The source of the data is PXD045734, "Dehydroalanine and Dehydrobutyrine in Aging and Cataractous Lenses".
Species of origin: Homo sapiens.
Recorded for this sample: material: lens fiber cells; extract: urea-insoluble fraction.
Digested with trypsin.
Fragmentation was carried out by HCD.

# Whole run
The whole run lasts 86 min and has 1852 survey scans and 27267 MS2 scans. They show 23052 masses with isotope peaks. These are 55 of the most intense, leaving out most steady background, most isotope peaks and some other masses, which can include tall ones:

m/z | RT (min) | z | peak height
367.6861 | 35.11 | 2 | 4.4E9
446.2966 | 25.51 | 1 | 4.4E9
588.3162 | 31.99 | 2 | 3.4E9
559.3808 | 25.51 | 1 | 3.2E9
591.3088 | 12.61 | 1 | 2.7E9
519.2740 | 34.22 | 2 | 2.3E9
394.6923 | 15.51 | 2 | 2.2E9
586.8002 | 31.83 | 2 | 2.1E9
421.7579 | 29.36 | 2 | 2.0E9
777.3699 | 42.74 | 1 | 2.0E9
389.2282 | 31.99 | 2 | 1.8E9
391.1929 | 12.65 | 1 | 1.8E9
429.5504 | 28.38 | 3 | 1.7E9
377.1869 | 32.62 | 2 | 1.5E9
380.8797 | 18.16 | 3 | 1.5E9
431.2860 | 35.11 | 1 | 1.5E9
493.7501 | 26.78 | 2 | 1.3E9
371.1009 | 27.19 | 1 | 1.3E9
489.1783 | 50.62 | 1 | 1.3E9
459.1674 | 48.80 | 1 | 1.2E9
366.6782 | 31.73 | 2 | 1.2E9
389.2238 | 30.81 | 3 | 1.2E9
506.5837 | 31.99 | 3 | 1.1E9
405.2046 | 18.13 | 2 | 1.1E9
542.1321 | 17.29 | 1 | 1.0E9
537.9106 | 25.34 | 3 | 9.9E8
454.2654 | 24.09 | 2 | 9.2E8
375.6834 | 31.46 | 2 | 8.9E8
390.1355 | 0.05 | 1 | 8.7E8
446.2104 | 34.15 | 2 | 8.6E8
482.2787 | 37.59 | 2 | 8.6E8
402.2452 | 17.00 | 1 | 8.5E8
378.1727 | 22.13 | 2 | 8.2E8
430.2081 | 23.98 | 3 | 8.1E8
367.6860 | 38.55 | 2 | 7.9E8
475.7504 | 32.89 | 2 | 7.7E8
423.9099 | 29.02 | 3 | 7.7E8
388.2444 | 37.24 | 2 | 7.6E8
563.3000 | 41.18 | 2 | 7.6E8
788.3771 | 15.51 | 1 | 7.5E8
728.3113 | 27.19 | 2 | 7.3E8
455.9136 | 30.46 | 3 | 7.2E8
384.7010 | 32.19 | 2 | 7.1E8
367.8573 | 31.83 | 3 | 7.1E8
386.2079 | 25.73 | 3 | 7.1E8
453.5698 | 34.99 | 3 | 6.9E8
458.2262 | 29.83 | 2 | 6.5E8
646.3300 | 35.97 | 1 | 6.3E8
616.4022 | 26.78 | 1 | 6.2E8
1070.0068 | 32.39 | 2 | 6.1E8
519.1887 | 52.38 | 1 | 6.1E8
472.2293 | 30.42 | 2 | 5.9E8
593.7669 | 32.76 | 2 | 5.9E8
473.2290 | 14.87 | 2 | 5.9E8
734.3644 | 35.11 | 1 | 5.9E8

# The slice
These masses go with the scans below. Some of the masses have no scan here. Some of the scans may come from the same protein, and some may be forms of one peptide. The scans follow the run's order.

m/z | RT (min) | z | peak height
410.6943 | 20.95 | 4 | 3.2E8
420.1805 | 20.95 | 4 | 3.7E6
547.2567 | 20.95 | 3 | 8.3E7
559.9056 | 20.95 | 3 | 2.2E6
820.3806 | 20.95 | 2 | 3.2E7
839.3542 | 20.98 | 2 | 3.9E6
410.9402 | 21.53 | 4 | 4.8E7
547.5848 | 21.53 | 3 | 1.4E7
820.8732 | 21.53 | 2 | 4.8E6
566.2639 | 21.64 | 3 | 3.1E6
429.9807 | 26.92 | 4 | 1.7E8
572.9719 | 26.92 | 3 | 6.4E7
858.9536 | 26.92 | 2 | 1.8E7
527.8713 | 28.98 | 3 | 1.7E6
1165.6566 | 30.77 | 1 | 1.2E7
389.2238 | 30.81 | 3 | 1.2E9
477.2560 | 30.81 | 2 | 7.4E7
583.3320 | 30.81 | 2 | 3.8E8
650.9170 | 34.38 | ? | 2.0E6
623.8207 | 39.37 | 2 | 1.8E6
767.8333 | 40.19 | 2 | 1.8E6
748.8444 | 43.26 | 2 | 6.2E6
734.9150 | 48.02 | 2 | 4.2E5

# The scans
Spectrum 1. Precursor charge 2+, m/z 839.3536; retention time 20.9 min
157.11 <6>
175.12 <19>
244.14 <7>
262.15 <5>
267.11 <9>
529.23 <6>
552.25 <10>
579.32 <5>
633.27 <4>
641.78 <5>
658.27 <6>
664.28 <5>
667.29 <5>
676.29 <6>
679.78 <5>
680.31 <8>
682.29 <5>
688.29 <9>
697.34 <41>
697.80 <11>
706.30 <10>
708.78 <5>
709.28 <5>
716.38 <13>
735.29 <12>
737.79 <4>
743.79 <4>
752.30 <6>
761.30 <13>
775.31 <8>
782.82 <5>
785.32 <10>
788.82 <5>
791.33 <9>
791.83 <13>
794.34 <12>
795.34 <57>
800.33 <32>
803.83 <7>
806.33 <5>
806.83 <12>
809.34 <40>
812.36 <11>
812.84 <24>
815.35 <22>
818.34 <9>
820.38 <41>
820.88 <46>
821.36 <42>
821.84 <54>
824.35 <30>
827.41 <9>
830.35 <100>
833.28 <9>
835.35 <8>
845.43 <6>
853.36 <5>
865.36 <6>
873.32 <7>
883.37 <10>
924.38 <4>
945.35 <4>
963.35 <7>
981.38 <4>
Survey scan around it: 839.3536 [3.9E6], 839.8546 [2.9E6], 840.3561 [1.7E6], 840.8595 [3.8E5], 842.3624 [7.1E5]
Likeliest peptide: HEERQDEHGFISR + a calcium ion in place of two protons (+37.947 Da) (site open)
Posterior probability: 0.90
Source protein: Alpha-crystallin B chain (CRYAB, P02511)
Marked peaks:
830.35 precursor-H2O++
795.34 b6+
175.12 y1+
716.38 y6+
552.25 b4+
706.30 y11++
883.37 y7+
267.11 b2+
680.31 b5+
244.14 y2-H2O+
157.11 y1-H2O+
529.23 internal-ERQD
752.30 b12++
865.36 y7-H2O+
641.78 y10++
709.28 b11++ 13C
262.15 y2+
579.32 y5+
708.78 b11++
743.79 b12-NH3++
981.38 y8-NH3+
633.27 y10-NH3++

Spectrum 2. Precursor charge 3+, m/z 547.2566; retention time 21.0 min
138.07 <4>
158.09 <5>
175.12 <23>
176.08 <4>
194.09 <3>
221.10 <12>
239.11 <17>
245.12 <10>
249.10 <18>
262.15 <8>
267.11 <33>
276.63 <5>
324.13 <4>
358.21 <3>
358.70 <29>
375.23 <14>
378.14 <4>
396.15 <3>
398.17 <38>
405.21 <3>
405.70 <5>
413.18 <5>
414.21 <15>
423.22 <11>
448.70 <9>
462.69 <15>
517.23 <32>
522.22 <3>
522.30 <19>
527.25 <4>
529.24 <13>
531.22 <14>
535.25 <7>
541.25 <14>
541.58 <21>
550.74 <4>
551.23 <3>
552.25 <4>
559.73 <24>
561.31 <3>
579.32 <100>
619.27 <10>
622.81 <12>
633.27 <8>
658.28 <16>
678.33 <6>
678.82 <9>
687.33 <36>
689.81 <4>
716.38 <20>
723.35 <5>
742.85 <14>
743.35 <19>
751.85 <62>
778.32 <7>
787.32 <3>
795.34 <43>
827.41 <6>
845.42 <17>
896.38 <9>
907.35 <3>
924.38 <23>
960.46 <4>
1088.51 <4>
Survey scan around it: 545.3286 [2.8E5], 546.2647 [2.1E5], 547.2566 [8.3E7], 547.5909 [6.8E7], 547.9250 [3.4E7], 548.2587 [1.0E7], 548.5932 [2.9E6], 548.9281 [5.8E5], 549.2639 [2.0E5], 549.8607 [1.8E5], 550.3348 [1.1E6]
Relative to scan 1, this peptide measures about 37.94 Da lighter. The peaks in common include scan 1's b2+, b4+, b6+, y1+, y2+, y5+ and y6+. Moved by the same mass, divided by the ion's charge: scan 1's b11++ to 689.81, y7+ to 845.42, y10++ to 622.81, y11++ to 687.33.
Likeliest peptide: HEERQDEHGFISR
Posterior probability: 0.99
Source protein: Alpha-crystallin B chain (CRYAB, P02511)
Marked peaks:
579.32 y5+
751.85 y12++
795.34 b6+
398.17 b6++
687.33 y11++
267.11 b2+
358.70 y6++
559.73 b9++
924.38 b7+
175.12 y1+
541.58 precursor-NH3+++
716.38 y6+
522.30 y4+
743.35 y12-H2O++ 13C
249.10 b2-H2O+
845.42 y7+
239.11 a2+
462.69 b7++
414.21 y7-H2O++
531.22 b8++
541.25 precursor-H2O+++
742.85 y12-H2O++
375.23 y3+
529.24 internal-ERQD
622.81 y10++
423.22 y7++
245.12 y2-NH3+
678.82 y11-NH3++
896.38 a7+
262.15 y2+
633.27 b10++
778.32 b6-NH3+
678.33 y11-H2O++
827.41 y7-H2O+
158.09 y1-NH3+
276.63 b4++
378.14 b3-H2O+
552.25 b4+
1088.51 y9+
689.81 b11++
324.13 internal-EHG
960.46 y8+
358.21 y3-NH3+
561.31 y5-H2O+
396.15 b3+
907.35 b7-NH3+
522.22 b8-H2O++

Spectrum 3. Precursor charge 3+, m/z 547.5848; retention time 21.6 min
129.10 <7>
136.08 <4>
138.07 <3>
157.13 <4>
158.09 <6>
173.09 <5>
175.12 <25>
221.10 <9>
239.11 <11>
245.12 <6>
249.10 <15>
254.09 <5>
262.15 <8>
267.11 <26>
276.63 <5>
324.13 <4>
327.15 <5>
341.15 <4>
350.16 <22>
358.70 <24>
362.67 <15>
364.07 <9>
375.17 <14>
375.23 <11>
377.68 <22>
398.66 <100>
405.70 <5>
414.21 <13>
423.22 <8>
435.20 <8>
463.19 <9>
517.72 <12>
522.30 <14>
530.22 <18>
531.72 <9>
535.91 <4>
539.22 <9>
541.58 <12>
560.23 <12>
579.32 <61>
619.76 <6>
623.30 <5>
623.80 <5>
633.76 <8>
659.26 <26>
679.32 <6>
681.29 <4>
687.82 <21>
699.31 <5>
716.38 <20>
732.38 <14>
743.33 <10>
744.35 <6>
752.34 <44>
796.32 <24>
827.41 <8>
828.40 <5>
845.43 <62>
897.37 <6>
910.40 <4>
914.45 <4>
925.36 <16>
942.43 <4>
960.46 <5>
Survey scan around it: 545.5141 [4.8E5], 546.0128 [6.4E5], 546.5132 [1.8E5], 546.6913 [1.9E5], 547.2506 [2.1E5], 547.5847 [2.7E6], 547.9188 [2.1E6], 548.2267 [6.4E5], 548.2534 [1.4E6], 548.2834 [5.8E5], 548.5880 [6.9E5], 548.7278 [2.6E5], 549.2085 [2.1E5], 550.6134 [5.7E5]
Relative to scan 2, the neutral mass is about 0.98 Da heavier. Recurring here: that scan's y3+, y4+, y5+, y6+, y6++, y7+, y7++ and y8+. Shifted by that mass, divided by the ion's charge: scan 2's b6+ to 796.32, b6++ to 398.66, b7+ to 925.36, b7++ to 463.19, b8++ to 531.72.
Likeliest peptide: HEERQ(deam)DEHGFISR
Posterior probability: 0.99
Source protein: Alpha-crystallin B chain (CRYAB, P02511)
Marked peaks:
398.66 b6++
845.43 y7+
579.32 y5+
752.34 y12++
267.11 b2+
175.12 y1+
796.32 b6+
358.70 y6++
687.82 y11++
716.38 y6+
530.22 internal-ERQ(deam)D
925.36 b7+
249.10 b2-H2O+
522.30 y4+
414.21 y7-H2O++
560.23 b9++
541.58 precursor-H2O+++
239.11 a2+
375.23 y3+
743.33 y12-H2O++
463.19 b7++
531.72 b8++
262.15 y2+
423.22 y7++
827.41 y7-H2O+
633.76 b10++
897.37 a7+
245.12 y2-NH3+
158.09 y1-NH3+
828.40 y7-NH3+
960.46 y8+
623.80 y10++ 13C
623.30 y10++
276.63 b4++
341.15 b5++
681.29 b5+
942.43 y8-H2O+
324.13 internal-EHG

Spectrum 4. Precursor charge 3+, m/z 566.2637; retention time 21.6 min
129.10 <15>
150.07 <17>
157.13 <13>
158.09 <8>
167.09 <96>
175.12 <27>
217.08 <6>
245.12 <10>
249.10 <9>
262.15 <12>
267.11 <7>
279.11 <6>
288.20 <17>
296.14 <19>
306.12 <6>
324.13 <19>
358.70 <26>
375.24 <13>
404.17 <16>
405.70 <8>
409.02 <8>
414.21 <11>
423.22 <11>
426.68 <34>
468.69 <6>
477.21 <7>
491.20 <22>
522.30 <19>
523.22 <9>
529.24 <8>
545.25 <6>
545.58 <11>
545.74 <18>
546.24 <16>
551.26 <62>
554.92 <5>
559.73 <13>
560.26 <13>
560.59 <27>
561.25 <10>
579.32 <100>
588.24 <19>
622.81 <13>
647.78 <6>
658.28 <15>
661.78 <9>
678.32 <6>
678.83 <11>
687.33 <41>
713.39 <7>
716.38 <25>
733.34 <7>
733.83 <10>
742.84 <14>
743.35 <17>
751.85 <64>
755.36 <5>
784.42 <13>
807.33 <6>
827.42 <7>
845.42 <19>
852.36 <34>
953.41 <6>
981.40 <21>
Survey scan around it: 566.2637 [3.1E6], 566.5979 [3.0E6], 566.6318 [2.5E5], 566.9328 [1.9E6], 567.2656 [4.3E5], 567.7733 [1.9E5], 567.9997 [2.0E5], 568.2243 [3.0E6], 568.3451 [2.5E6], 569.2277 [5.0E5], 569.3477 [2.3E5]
Likeliest peptide: H(cam)EERQDEHGFISR
Posterior probability: 0.45
Lower-ranked matches: (cam)-HEERQDEHGFISR (prob. 0.40)
The peaks do not settle the modification site.
Source protein: Alpha-crystallin B chain (CRYAB, P02511)
Marked peaks (first sequence):
579.32 y5+
167.09 a1+
751.85 y12++
687.33 y11++
426.68 b6++
852.36 b6+
560.59 precursor-NH3+++
175.12 y1+
358.70 y6++
716.38 y6+
491.20 b7++
981.40 b7+
324.13 b2+
588.24 b9++
296.14 a2+
845.42 y7+
522.30 y4+
743.35 y12-NH3++
742.84 y12-H2O++
622.81 y10++
560.26 precursor-H2O+++
375.24 y3+
559.73 b8++
262.15 y2+
414.21 y7-H2O++
423.22 y7++
245.12 y2-NH3+
661.78 b10++
249.10 internal-EH-H2O
529.24 internal-ERQD
158.09 y1-NH3+
827.42 y7-H2O+
267.11 internal-EH
953.41 a7+
306.12 b2-H2O+
678.32 y11-H2O++

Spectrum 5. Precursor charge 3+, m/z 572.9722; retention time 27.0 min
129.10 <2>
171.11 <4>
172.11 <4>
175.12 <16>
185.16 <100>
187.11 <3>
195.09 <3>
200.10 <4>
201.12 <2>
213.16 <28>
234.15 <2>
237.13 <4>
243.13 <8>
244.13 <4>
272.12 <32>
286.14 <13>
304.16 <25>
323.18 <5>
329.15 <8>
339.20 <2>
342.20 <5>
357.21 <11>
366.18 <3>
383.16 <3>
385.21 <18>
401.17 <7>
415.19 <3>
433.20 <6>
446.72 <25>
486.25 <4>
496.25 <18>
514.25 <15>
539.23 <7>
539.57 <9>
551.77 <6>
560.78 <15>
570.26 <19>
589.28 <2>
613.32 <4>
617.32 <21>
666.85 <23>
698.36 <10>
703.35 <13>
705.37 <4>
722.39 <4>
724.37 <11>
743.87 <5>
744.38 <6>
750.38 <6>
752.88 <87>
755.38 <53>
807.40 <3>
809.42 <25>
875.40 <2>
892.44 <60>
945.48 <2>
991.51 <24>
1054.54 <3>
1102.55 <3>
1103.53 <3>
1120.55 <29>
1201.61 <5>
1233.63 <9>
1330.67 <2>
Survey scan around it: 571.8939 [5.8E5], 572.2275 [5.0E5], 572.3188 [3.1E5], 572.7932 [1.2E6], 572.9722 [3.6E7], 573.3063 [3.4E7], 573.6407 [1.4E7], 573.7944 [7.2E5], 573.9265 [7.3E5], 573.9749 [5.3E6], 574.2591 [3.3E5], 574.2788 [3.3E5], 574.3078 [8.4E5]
Likeliest peptide: VLGDVIEVHGKHEER
Posterior probability: 0.99
Source protein: Alpha-crystallin B chain (CRYAB, P02511)
Marked peaks:
185.16 a2+
752.88 y13++
892.44 y7+
755.38 y6+
272.12 internal-GDV
1120.55 y9+
213.16 b2+
304.16 y2+
809.42 y14++
446.72 y7++
991.51 y8+
666.85 y11++
617.32 y10++
570.26 y4+
496.25 y8++
385.21 b4+
175.12 y1+
560.78 y9++
286.14 internal-LGD
724.37 y12++
357.21 a4+
698.36 y5+
1233.63 y10+
243.13 internal-IE
551.77 y9-H2O++
433.20 y3+
744.38 y13-H2O++ 13C
323.18 internal-HGK
342.20 internal-VIE
743.87 y13-H2O++
237.13 internal-VH
171.11 internal-LG
195.09 internal-HG
366.18 internal-EVH
1103.53 y9-NH3+
875.40 y7-NH3+

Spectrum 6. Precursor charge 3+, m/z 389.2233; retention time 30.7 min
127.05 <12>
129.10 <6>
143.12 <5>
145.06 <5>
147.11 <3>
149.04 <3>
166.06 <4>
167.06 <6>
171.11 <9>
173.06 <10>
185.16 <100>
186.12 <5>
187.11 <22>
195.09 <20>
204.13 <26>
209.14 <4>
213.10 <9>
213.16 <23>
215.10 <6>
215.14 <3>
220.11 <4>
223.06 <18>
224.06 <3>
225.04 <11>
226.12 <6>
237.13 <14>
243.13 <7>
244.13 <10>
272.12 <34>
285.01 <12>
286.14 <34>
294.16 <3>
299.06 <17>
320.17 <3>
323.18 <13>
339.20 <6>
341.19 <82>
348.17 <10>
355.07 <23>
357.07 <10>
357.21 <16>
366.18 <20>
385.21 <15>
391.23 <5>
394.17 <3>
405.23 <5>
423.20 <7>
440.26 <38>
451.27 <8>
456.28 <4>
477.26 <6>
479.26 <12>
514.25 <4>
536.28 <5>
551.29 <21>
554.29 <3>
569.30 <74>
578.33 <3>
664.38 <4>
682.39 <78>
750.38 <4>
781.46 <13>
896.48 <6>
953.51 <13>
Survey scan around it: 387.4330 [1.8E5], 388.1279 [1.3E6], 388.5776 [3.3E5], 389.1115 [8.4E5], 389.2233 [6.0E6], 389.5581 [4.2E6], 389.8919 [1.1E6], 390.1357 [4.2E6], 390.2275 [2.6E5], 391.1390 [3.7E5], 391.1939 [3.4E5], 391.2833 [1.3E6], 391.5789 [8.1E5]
Relative to scan 5, the neutral mass is about 551.25 Da lighter. Recurring here: that scan's b2+ and b4+. Moved by the same mass: that scan's y5+ to 147.11 (y1+ here), y6+ to 204.13 (y2+ here), y7+ to 341.19 (y3+ here), y8+ to 440.26 (y4+ here), y9+ to 569.30 (y5+ here).
Likeliest peptide: VLGDVIEVHGK
Posterior probability: 0.99
Source protein: Alpha-crystallin B chain (CRYAB, P02511)
Marked peaks:
185.16 a2+
341.19 y3+
682.39 y6+
569.30 y5+
440.26 y4+
286.14 internal-LGD
272.12 internal-GDV
204.13 y2+
213.16 b2+
187.11 y2-NH3+
551.29 y5-H2O+
366.18 internal-EVH
195.09 internal-HG
357.21 a4+
385.21 b4+
237.13 internal-VH
781.46 y7+
953.51 y9+
323.18 y3-H2O+
479.26 internal-IEVH
348.17 internal-EVH-H2O
173.06 internal-GD
171.11 internal-LG
243.13 internal-IE
423.20 internal-EVHG
129.10 y1-H2O+
896.48 y8+
215.10 internal-DV
477.26 y9++
391.23 y7++
145.06 internal-GD-CO
143.12 internal-LG-CO
186.12 y2-H2O+
209.14 internal-VH-CO
664.38 y6-H2O+
294.16 internal-VHG
215.14 internal-IE-CO
147.11 y1+

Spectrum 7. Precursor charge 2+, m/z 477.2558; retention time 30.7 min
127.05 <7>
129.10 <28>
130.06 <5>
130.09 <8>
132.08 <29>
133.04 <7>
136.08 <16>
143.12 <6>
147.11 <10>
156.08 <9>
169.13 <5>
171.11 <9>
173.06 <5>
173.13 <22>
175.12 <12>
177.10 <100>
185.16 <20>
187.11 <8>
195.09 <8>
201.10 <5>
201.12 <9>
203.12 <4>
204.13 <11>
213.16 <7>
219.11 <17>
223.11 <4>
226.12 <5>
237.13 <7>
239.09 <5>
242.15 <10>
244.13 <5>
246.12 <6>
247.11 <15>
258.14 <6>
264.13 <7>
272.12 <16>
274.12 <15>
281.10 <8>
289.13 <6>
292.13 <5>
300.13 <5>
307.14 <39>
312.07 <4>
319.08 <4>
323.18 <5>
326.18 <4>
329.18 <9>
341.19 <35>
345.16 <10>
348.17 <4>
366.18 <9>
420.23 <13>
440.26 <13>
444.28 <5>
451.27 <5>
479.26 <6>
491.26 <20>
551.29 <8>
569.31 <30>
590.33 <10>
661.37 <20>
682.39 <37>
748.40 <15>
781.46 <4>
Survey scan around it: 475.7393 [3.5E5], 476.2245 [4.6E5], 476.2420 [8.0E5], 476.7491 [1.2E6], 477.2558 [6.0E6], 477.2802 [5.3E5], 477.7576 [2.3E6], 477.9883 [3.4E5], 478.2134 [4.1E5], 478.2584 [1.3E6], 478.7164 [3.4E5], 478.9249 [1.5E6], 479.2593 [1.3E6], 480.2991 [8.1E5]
Relative to scan 6, the neutral mass is about 212.15 Da lighter. The two peak together, so the shorter may have broken off the longer in the ion source. Shared peaks include scan 6's y1+, y2+, y3+, y4+, y5+, y6+ and y7+. Shifted by that mass: scan 6's b4+ to 173.06 (b2+ here).
Likeliest peptide: GDVIEVHGK
Posterior probability: 0.99
Source protein: Alpha-crystallin B chain (CRYAB, P02511)
Marked peaks:
682.39 y6+
341.19 y3+
569.31 y5+
129.10 y1-H2O+
272.12 b3+
440.26 y4+
204.13 y2+
147.11 y1+
366.18 internal-EVH
187.11 y2-NH3+
551.29 y5-H2O+
130.09 y1-NH3+
479.26 internal-IEVH
173.06 b2+
244.13 a3+
323.18 y3-H2O+
348.17 internal-EVH-H2O
781.46 y7+

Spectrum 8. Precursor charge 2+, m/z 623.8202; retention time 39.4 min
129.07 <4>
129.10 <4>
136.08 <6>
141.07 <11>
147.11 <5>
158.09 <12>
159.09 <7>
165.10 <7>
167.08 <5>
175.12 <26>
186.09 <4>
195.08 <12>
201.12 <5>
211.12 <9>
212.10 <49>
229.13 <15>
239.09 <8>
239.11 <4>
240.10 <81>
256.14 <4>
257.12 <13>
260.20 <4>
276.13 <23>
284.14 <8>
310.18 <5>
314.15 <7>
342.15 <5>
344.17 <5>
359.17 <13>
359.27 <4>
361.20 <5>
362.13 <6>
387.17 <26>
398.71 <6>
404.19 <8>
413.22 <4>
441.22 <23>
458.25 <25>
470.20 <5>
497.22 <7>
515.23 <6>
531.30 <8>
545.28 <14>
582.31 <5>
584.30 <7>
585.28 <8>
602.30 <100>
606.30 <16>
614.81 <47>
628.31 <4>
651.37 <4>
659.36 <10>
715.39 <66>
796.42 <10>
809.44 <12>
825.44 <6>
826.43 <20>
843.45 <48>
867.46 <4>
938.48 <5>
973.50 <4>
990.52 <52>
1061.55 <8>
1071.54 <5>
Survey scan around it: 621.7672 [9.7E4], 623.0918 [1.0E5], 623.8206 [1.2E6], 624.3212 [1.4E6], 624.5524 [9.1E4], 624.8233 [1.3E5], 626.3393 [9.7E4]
Likeliest peptide: (cam)-QAFQIGSPWR
Posterior probability: 0.60
Source protein: Aldehyde dehydrogenase 1A1 (ALDH1A1, P00352), if the peptide is right
Marked peaks:
602.30 y5+
240.10 b2-NH3+
715.39 y6+
990.52 y8+
843.45 y7+
614.81 precursor-H2O++
175.12 y1+
387.17 b3-NH3+
458.25 y3+
276.13 internal-FQ
441.22 y3-NH3+
826.43 y7-NH3+
229.13 a2+
545.28 y4+
257.12 b2+
158.09 a1+
1061.55 y9+
404.19 b3+
284.14 internal-PW
585.28 y5-NH3+
584.30 y5-H2O+
159.09 Imm-W
825.44 y7-H2O+
515.23 b4-NH3+
344.17 y2-NH3+
361.20 y2+
239.11 b2-H2O+
973.50 y8-NH3+
628.31 b5-NH3+
256.14 internal-PW-CO
413.22 y7-H2O++
186.09 b1+

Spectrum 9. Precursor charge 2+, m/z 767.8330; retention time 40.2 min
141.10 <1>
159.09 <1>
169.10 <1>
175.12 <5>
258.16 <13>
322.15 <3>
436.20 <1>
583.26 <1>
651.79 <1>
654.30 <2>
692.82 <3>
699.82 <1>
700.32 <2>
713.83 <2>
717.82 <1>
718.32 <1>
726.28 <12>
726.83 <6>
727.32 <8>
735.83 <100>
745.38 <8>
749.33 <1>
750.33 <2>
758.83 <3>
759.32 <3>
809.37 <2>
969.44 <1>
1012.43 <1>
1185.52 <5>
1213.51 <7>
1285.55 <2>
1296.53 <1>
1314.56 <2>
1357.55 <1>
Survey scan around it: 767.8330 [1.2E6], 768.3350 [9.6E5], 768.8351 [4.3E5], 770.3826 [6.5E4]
Likeliest peptide: none found

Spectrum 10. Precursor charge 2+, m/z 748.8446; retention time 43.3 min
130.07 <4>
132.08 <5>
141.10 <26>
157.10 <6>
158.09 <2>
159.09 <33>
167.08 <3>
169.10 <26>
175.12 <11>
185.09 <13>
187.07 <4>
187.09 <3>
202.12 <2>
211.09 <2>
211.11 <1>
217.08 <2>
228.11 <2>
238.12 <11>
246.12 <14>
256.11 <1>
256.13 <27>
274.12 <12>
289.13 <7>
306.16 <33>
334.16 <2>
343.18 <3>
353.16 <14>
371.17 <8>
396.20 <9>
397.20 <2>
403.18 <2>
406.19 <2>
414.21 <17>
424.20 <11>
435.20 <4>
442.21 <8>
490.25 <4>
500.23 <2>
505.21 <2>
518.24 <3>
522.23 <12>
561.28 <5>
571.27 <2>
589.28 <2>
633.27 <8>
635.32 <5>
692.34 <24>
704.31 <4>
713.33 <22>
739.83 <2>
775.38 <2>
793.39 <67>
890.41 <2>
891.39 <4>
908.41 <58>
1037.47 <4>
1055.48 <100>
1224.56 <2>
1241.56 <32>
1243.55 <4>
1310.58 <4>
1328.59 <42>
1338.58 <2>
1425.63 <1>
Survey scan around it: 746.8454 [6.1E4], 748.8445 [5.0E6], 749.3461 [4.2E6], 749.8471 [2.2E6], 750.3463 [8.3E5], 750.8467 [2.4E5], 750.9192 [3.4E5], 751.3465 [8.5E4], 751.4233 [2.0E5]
Likeliest peptide: APSWFDTGLSEMR
Posterior probability: 0.99
Source protein: Alpha-crystallin B chain (CRYAB, P02511)
Marked peaks:
1055.48 y9+
793.39 y7+
908.41 y8+
1328.59 y11+
159.09 Imm-W
306.16 y2+
1241.56 y10+
256.13 b3+
141.10 a2+
169.10 b2+
692.34 y6+
713.33 y12++
414.21 a4+
246.12 internal-SW-CO
353.16 internal-PSW-H2O
185.09 internal-PS
274.12 internal-SW
522.23 y4+
238.12 b3-H2O+
424.20 b4-H2O+
175.12 y1+
371.17 internal-PSW
442.21 b4+
633.27 internal-PSWFD
289.13 y2-NH3+
157.10 internal-PS-CO
635.32 y5+
561.28 a5+
435.20 y3+
1037.47 y9-H2O+
1310.58 y11-H2O+
891.39 y8-NH3+
704.31 b6+
518.24 internal-PSWF
167.08 internal-PS-H2O
505.21 y4-NH3+
158.09 y1-NH3+
890.41 y8-H2O+
571.27 b5-H2O+
775.38 y7-H2O+
589.28 b5+
397.20 y7++
739.83 precursor-H2O++
217.08 internal-DT
334.16 internal-WF
256.11 internal-SW-H2O

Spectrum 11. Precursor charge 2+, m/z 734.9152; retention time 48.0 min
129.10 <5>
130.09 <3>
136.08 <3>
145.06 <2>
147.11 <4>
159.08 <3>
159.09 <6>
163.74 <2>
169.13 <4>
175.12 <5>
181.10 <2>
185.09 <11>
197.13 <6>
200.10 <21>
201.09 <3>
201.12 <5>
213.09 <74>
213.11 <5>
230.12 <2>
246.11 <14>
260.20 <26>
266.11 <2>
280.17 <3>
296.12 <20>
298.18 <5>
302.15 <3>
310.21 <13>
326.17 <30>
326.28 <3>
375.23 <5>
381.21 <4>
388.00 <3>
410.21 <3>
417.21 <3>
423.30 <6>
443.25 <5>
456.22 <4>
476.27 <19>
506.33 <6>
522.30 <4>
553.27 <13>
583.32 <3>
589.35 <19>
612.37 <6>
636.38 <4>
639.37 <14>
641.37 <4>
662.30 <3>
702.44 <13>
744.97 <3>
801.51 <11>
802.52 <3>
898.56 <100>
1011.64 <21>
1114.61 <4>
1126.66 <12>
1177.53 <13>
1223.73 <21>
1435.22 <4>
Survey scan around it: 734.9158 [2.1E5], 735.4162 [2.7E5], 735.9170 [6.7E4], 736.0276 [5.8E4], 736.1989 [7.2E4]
Likeliest peptide: SGTPDLPVLLTDLK
Posterior probability: 0.99
Source protein: Aldehyde dehydrogenase 1A1 (ALDH1A1, P00352)
Marked peaks:
898.56 y8+
213.09 internal-PD
326.17 internal-PDL
260.20 y2+
1223.73 y11+
1011.64 y9+
476.27 y4+
589.35 y5+
639.37 internal-PVLLTD
246.11 b3+
702.44 y6+
310.21 internal-LPV
553.27 b6-H2O+
1126.66 y10+
185.09 internal-PD-CO
801.51 y7+
423.30 internal-LPVL
612.37 y11++
506.33 y9++
197.13 internal-PV
129.10 y1-H2O+
375.23 y3+
443.25 internal-LLTD
147.11 y1+
169.13 internal-PV-CO
159.08 internal-GT
130.09 y1-NH3+
145.06 b2+

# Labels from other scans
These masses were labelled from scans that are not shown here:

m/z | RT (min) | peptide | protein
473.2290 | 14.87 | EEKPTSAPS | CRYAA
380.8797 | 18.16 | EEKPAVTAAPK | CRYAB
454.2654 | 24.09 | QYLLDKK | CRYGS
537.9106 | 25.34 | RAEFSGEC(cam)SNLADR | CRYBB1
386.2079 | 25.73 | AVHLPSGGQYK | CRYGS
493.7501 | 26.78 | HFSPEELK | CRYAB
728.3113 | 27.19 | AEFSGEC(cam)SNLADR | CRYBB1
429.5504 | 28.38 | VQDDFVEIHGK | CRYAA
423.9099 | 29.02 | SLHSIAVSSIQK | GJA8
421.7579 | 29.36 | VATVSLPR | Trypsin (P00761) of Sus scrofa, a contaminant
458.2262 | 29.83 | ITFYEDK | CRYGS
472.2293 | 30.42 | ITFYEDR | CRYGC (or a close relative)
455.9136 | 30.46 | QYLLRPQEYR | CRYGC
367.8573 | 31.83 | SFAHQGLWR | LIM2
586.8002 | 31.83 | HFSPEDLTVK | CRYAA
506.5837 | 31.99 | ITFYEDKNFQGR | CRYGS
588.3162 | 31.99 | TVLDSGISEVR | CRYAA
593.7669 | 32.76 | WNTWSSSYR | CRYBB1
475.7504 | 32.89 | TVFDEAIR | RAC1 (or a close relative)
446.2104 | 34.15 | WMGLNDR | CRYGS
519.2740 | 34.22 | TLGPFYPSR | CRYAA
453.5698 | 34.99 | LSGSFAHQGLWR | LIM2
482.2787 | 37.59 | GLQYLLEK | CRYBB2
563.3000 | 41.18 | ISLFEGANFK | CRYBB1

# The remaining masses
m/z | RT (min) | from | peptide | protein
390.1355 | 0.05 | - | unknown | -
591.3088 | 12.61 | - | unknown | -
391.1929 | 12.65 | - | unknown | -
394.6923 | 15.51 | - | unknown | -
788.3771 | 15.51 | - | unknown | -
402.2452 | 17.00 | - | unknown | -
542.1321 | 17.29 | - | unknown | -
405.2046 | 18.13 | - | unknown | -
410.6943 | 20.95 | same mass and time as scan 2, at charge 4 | HEERQDEHGFISR | CRYAB
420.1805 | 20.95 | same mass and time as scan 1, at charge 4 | HEERQDEHGFISR, carrying a calcium ion in place of two protons (+37.947 Da) at an undetermined site | CRYAB
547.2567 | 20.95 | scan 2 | HEERQDEHGFISR | CRYAB
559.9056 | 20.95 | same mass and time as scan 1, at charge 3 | HEERQDEHGFISR plus a calcium ion in place of two protons (+37.947 Da), site not determined | CRYAB
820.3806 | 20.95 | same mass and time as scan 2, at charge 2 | HEERQDEHGFISR | CRYAB
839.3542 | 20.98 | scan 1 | HEERQDEHGFISR with a calcium ion in place of two protons (+37.947 Da); the site is not settled | CRYAB
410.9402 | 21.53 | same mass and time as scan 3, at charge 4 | HEERQ(deam)DEHGFISR | CRYAB
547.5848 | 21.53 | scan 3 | HEERQ(deam)DEHGFISR | CRYAB
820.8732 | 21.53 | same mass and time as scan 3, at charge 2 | HEERQ(deam)DEHGFISR | CRYAB
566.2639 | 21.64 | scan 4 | H(cam)EERQDEHGFISR (site uncertain) | CRYAB
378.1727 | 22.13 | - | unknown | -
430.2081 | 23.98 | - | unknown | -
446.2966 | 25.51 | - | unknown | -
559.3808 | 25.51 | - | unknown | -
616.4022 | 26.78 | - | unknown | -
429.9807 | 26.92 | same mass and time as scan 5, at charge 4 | VLGDVIEVHGKHEER | CRYAB
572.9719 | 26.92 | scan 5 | VLGDVIEVHGKHEER | CRYAB
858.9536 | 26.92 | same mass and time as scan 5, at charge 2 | VLGDVIEVHGKHEER | CRYAB
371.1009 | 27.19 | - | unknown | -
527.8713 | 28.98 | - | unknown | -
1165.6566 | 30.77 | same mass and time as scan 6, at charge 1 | VLGDVIEVHGK | CRYAB
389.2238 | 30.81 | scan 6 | VLGDVIEVHGK | CRYAB
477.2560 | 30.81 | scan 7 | GDVIEVHGK | CRYAB
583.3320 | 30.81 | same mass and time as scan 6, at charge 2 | VLGDVIEVHGK | CRYAB
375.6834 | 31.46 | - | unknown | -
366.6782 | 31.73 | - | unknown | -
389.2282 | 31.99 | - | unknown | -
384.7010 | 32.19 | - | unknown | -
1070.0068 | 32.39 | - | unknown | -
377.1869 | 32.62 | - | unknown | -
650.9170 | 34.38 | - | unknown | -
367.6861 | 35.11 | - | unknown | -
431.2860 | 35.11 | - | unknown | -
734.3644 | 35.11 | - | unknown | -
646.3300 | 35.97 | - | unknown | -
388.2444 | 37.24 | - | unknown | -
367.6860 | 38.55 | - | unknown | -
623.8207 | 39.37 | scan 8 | (cam)-QAFQIGSPWR (uncertain) | ALDH1A1, if the peptide is right
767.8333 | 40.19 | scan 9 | unknown | -
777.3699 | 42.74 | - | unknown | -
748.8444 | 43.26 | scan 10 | APSWFDTGLSEMR | CRYAB
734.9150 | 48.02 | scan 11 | SGTPDLPVLLTDLK | ALDH1A1
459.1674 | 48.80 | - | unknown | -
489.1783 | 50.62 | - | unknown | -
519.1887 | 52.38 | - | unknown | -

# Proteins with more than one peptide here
- Scans 1, 2, 3, 4, 5, 6, 7 and 10: 5 peptides of Alpha-crystallin B chain (CRYAB, P02511). These scans cover residues 57-69 and 93-116 of its 175 residues.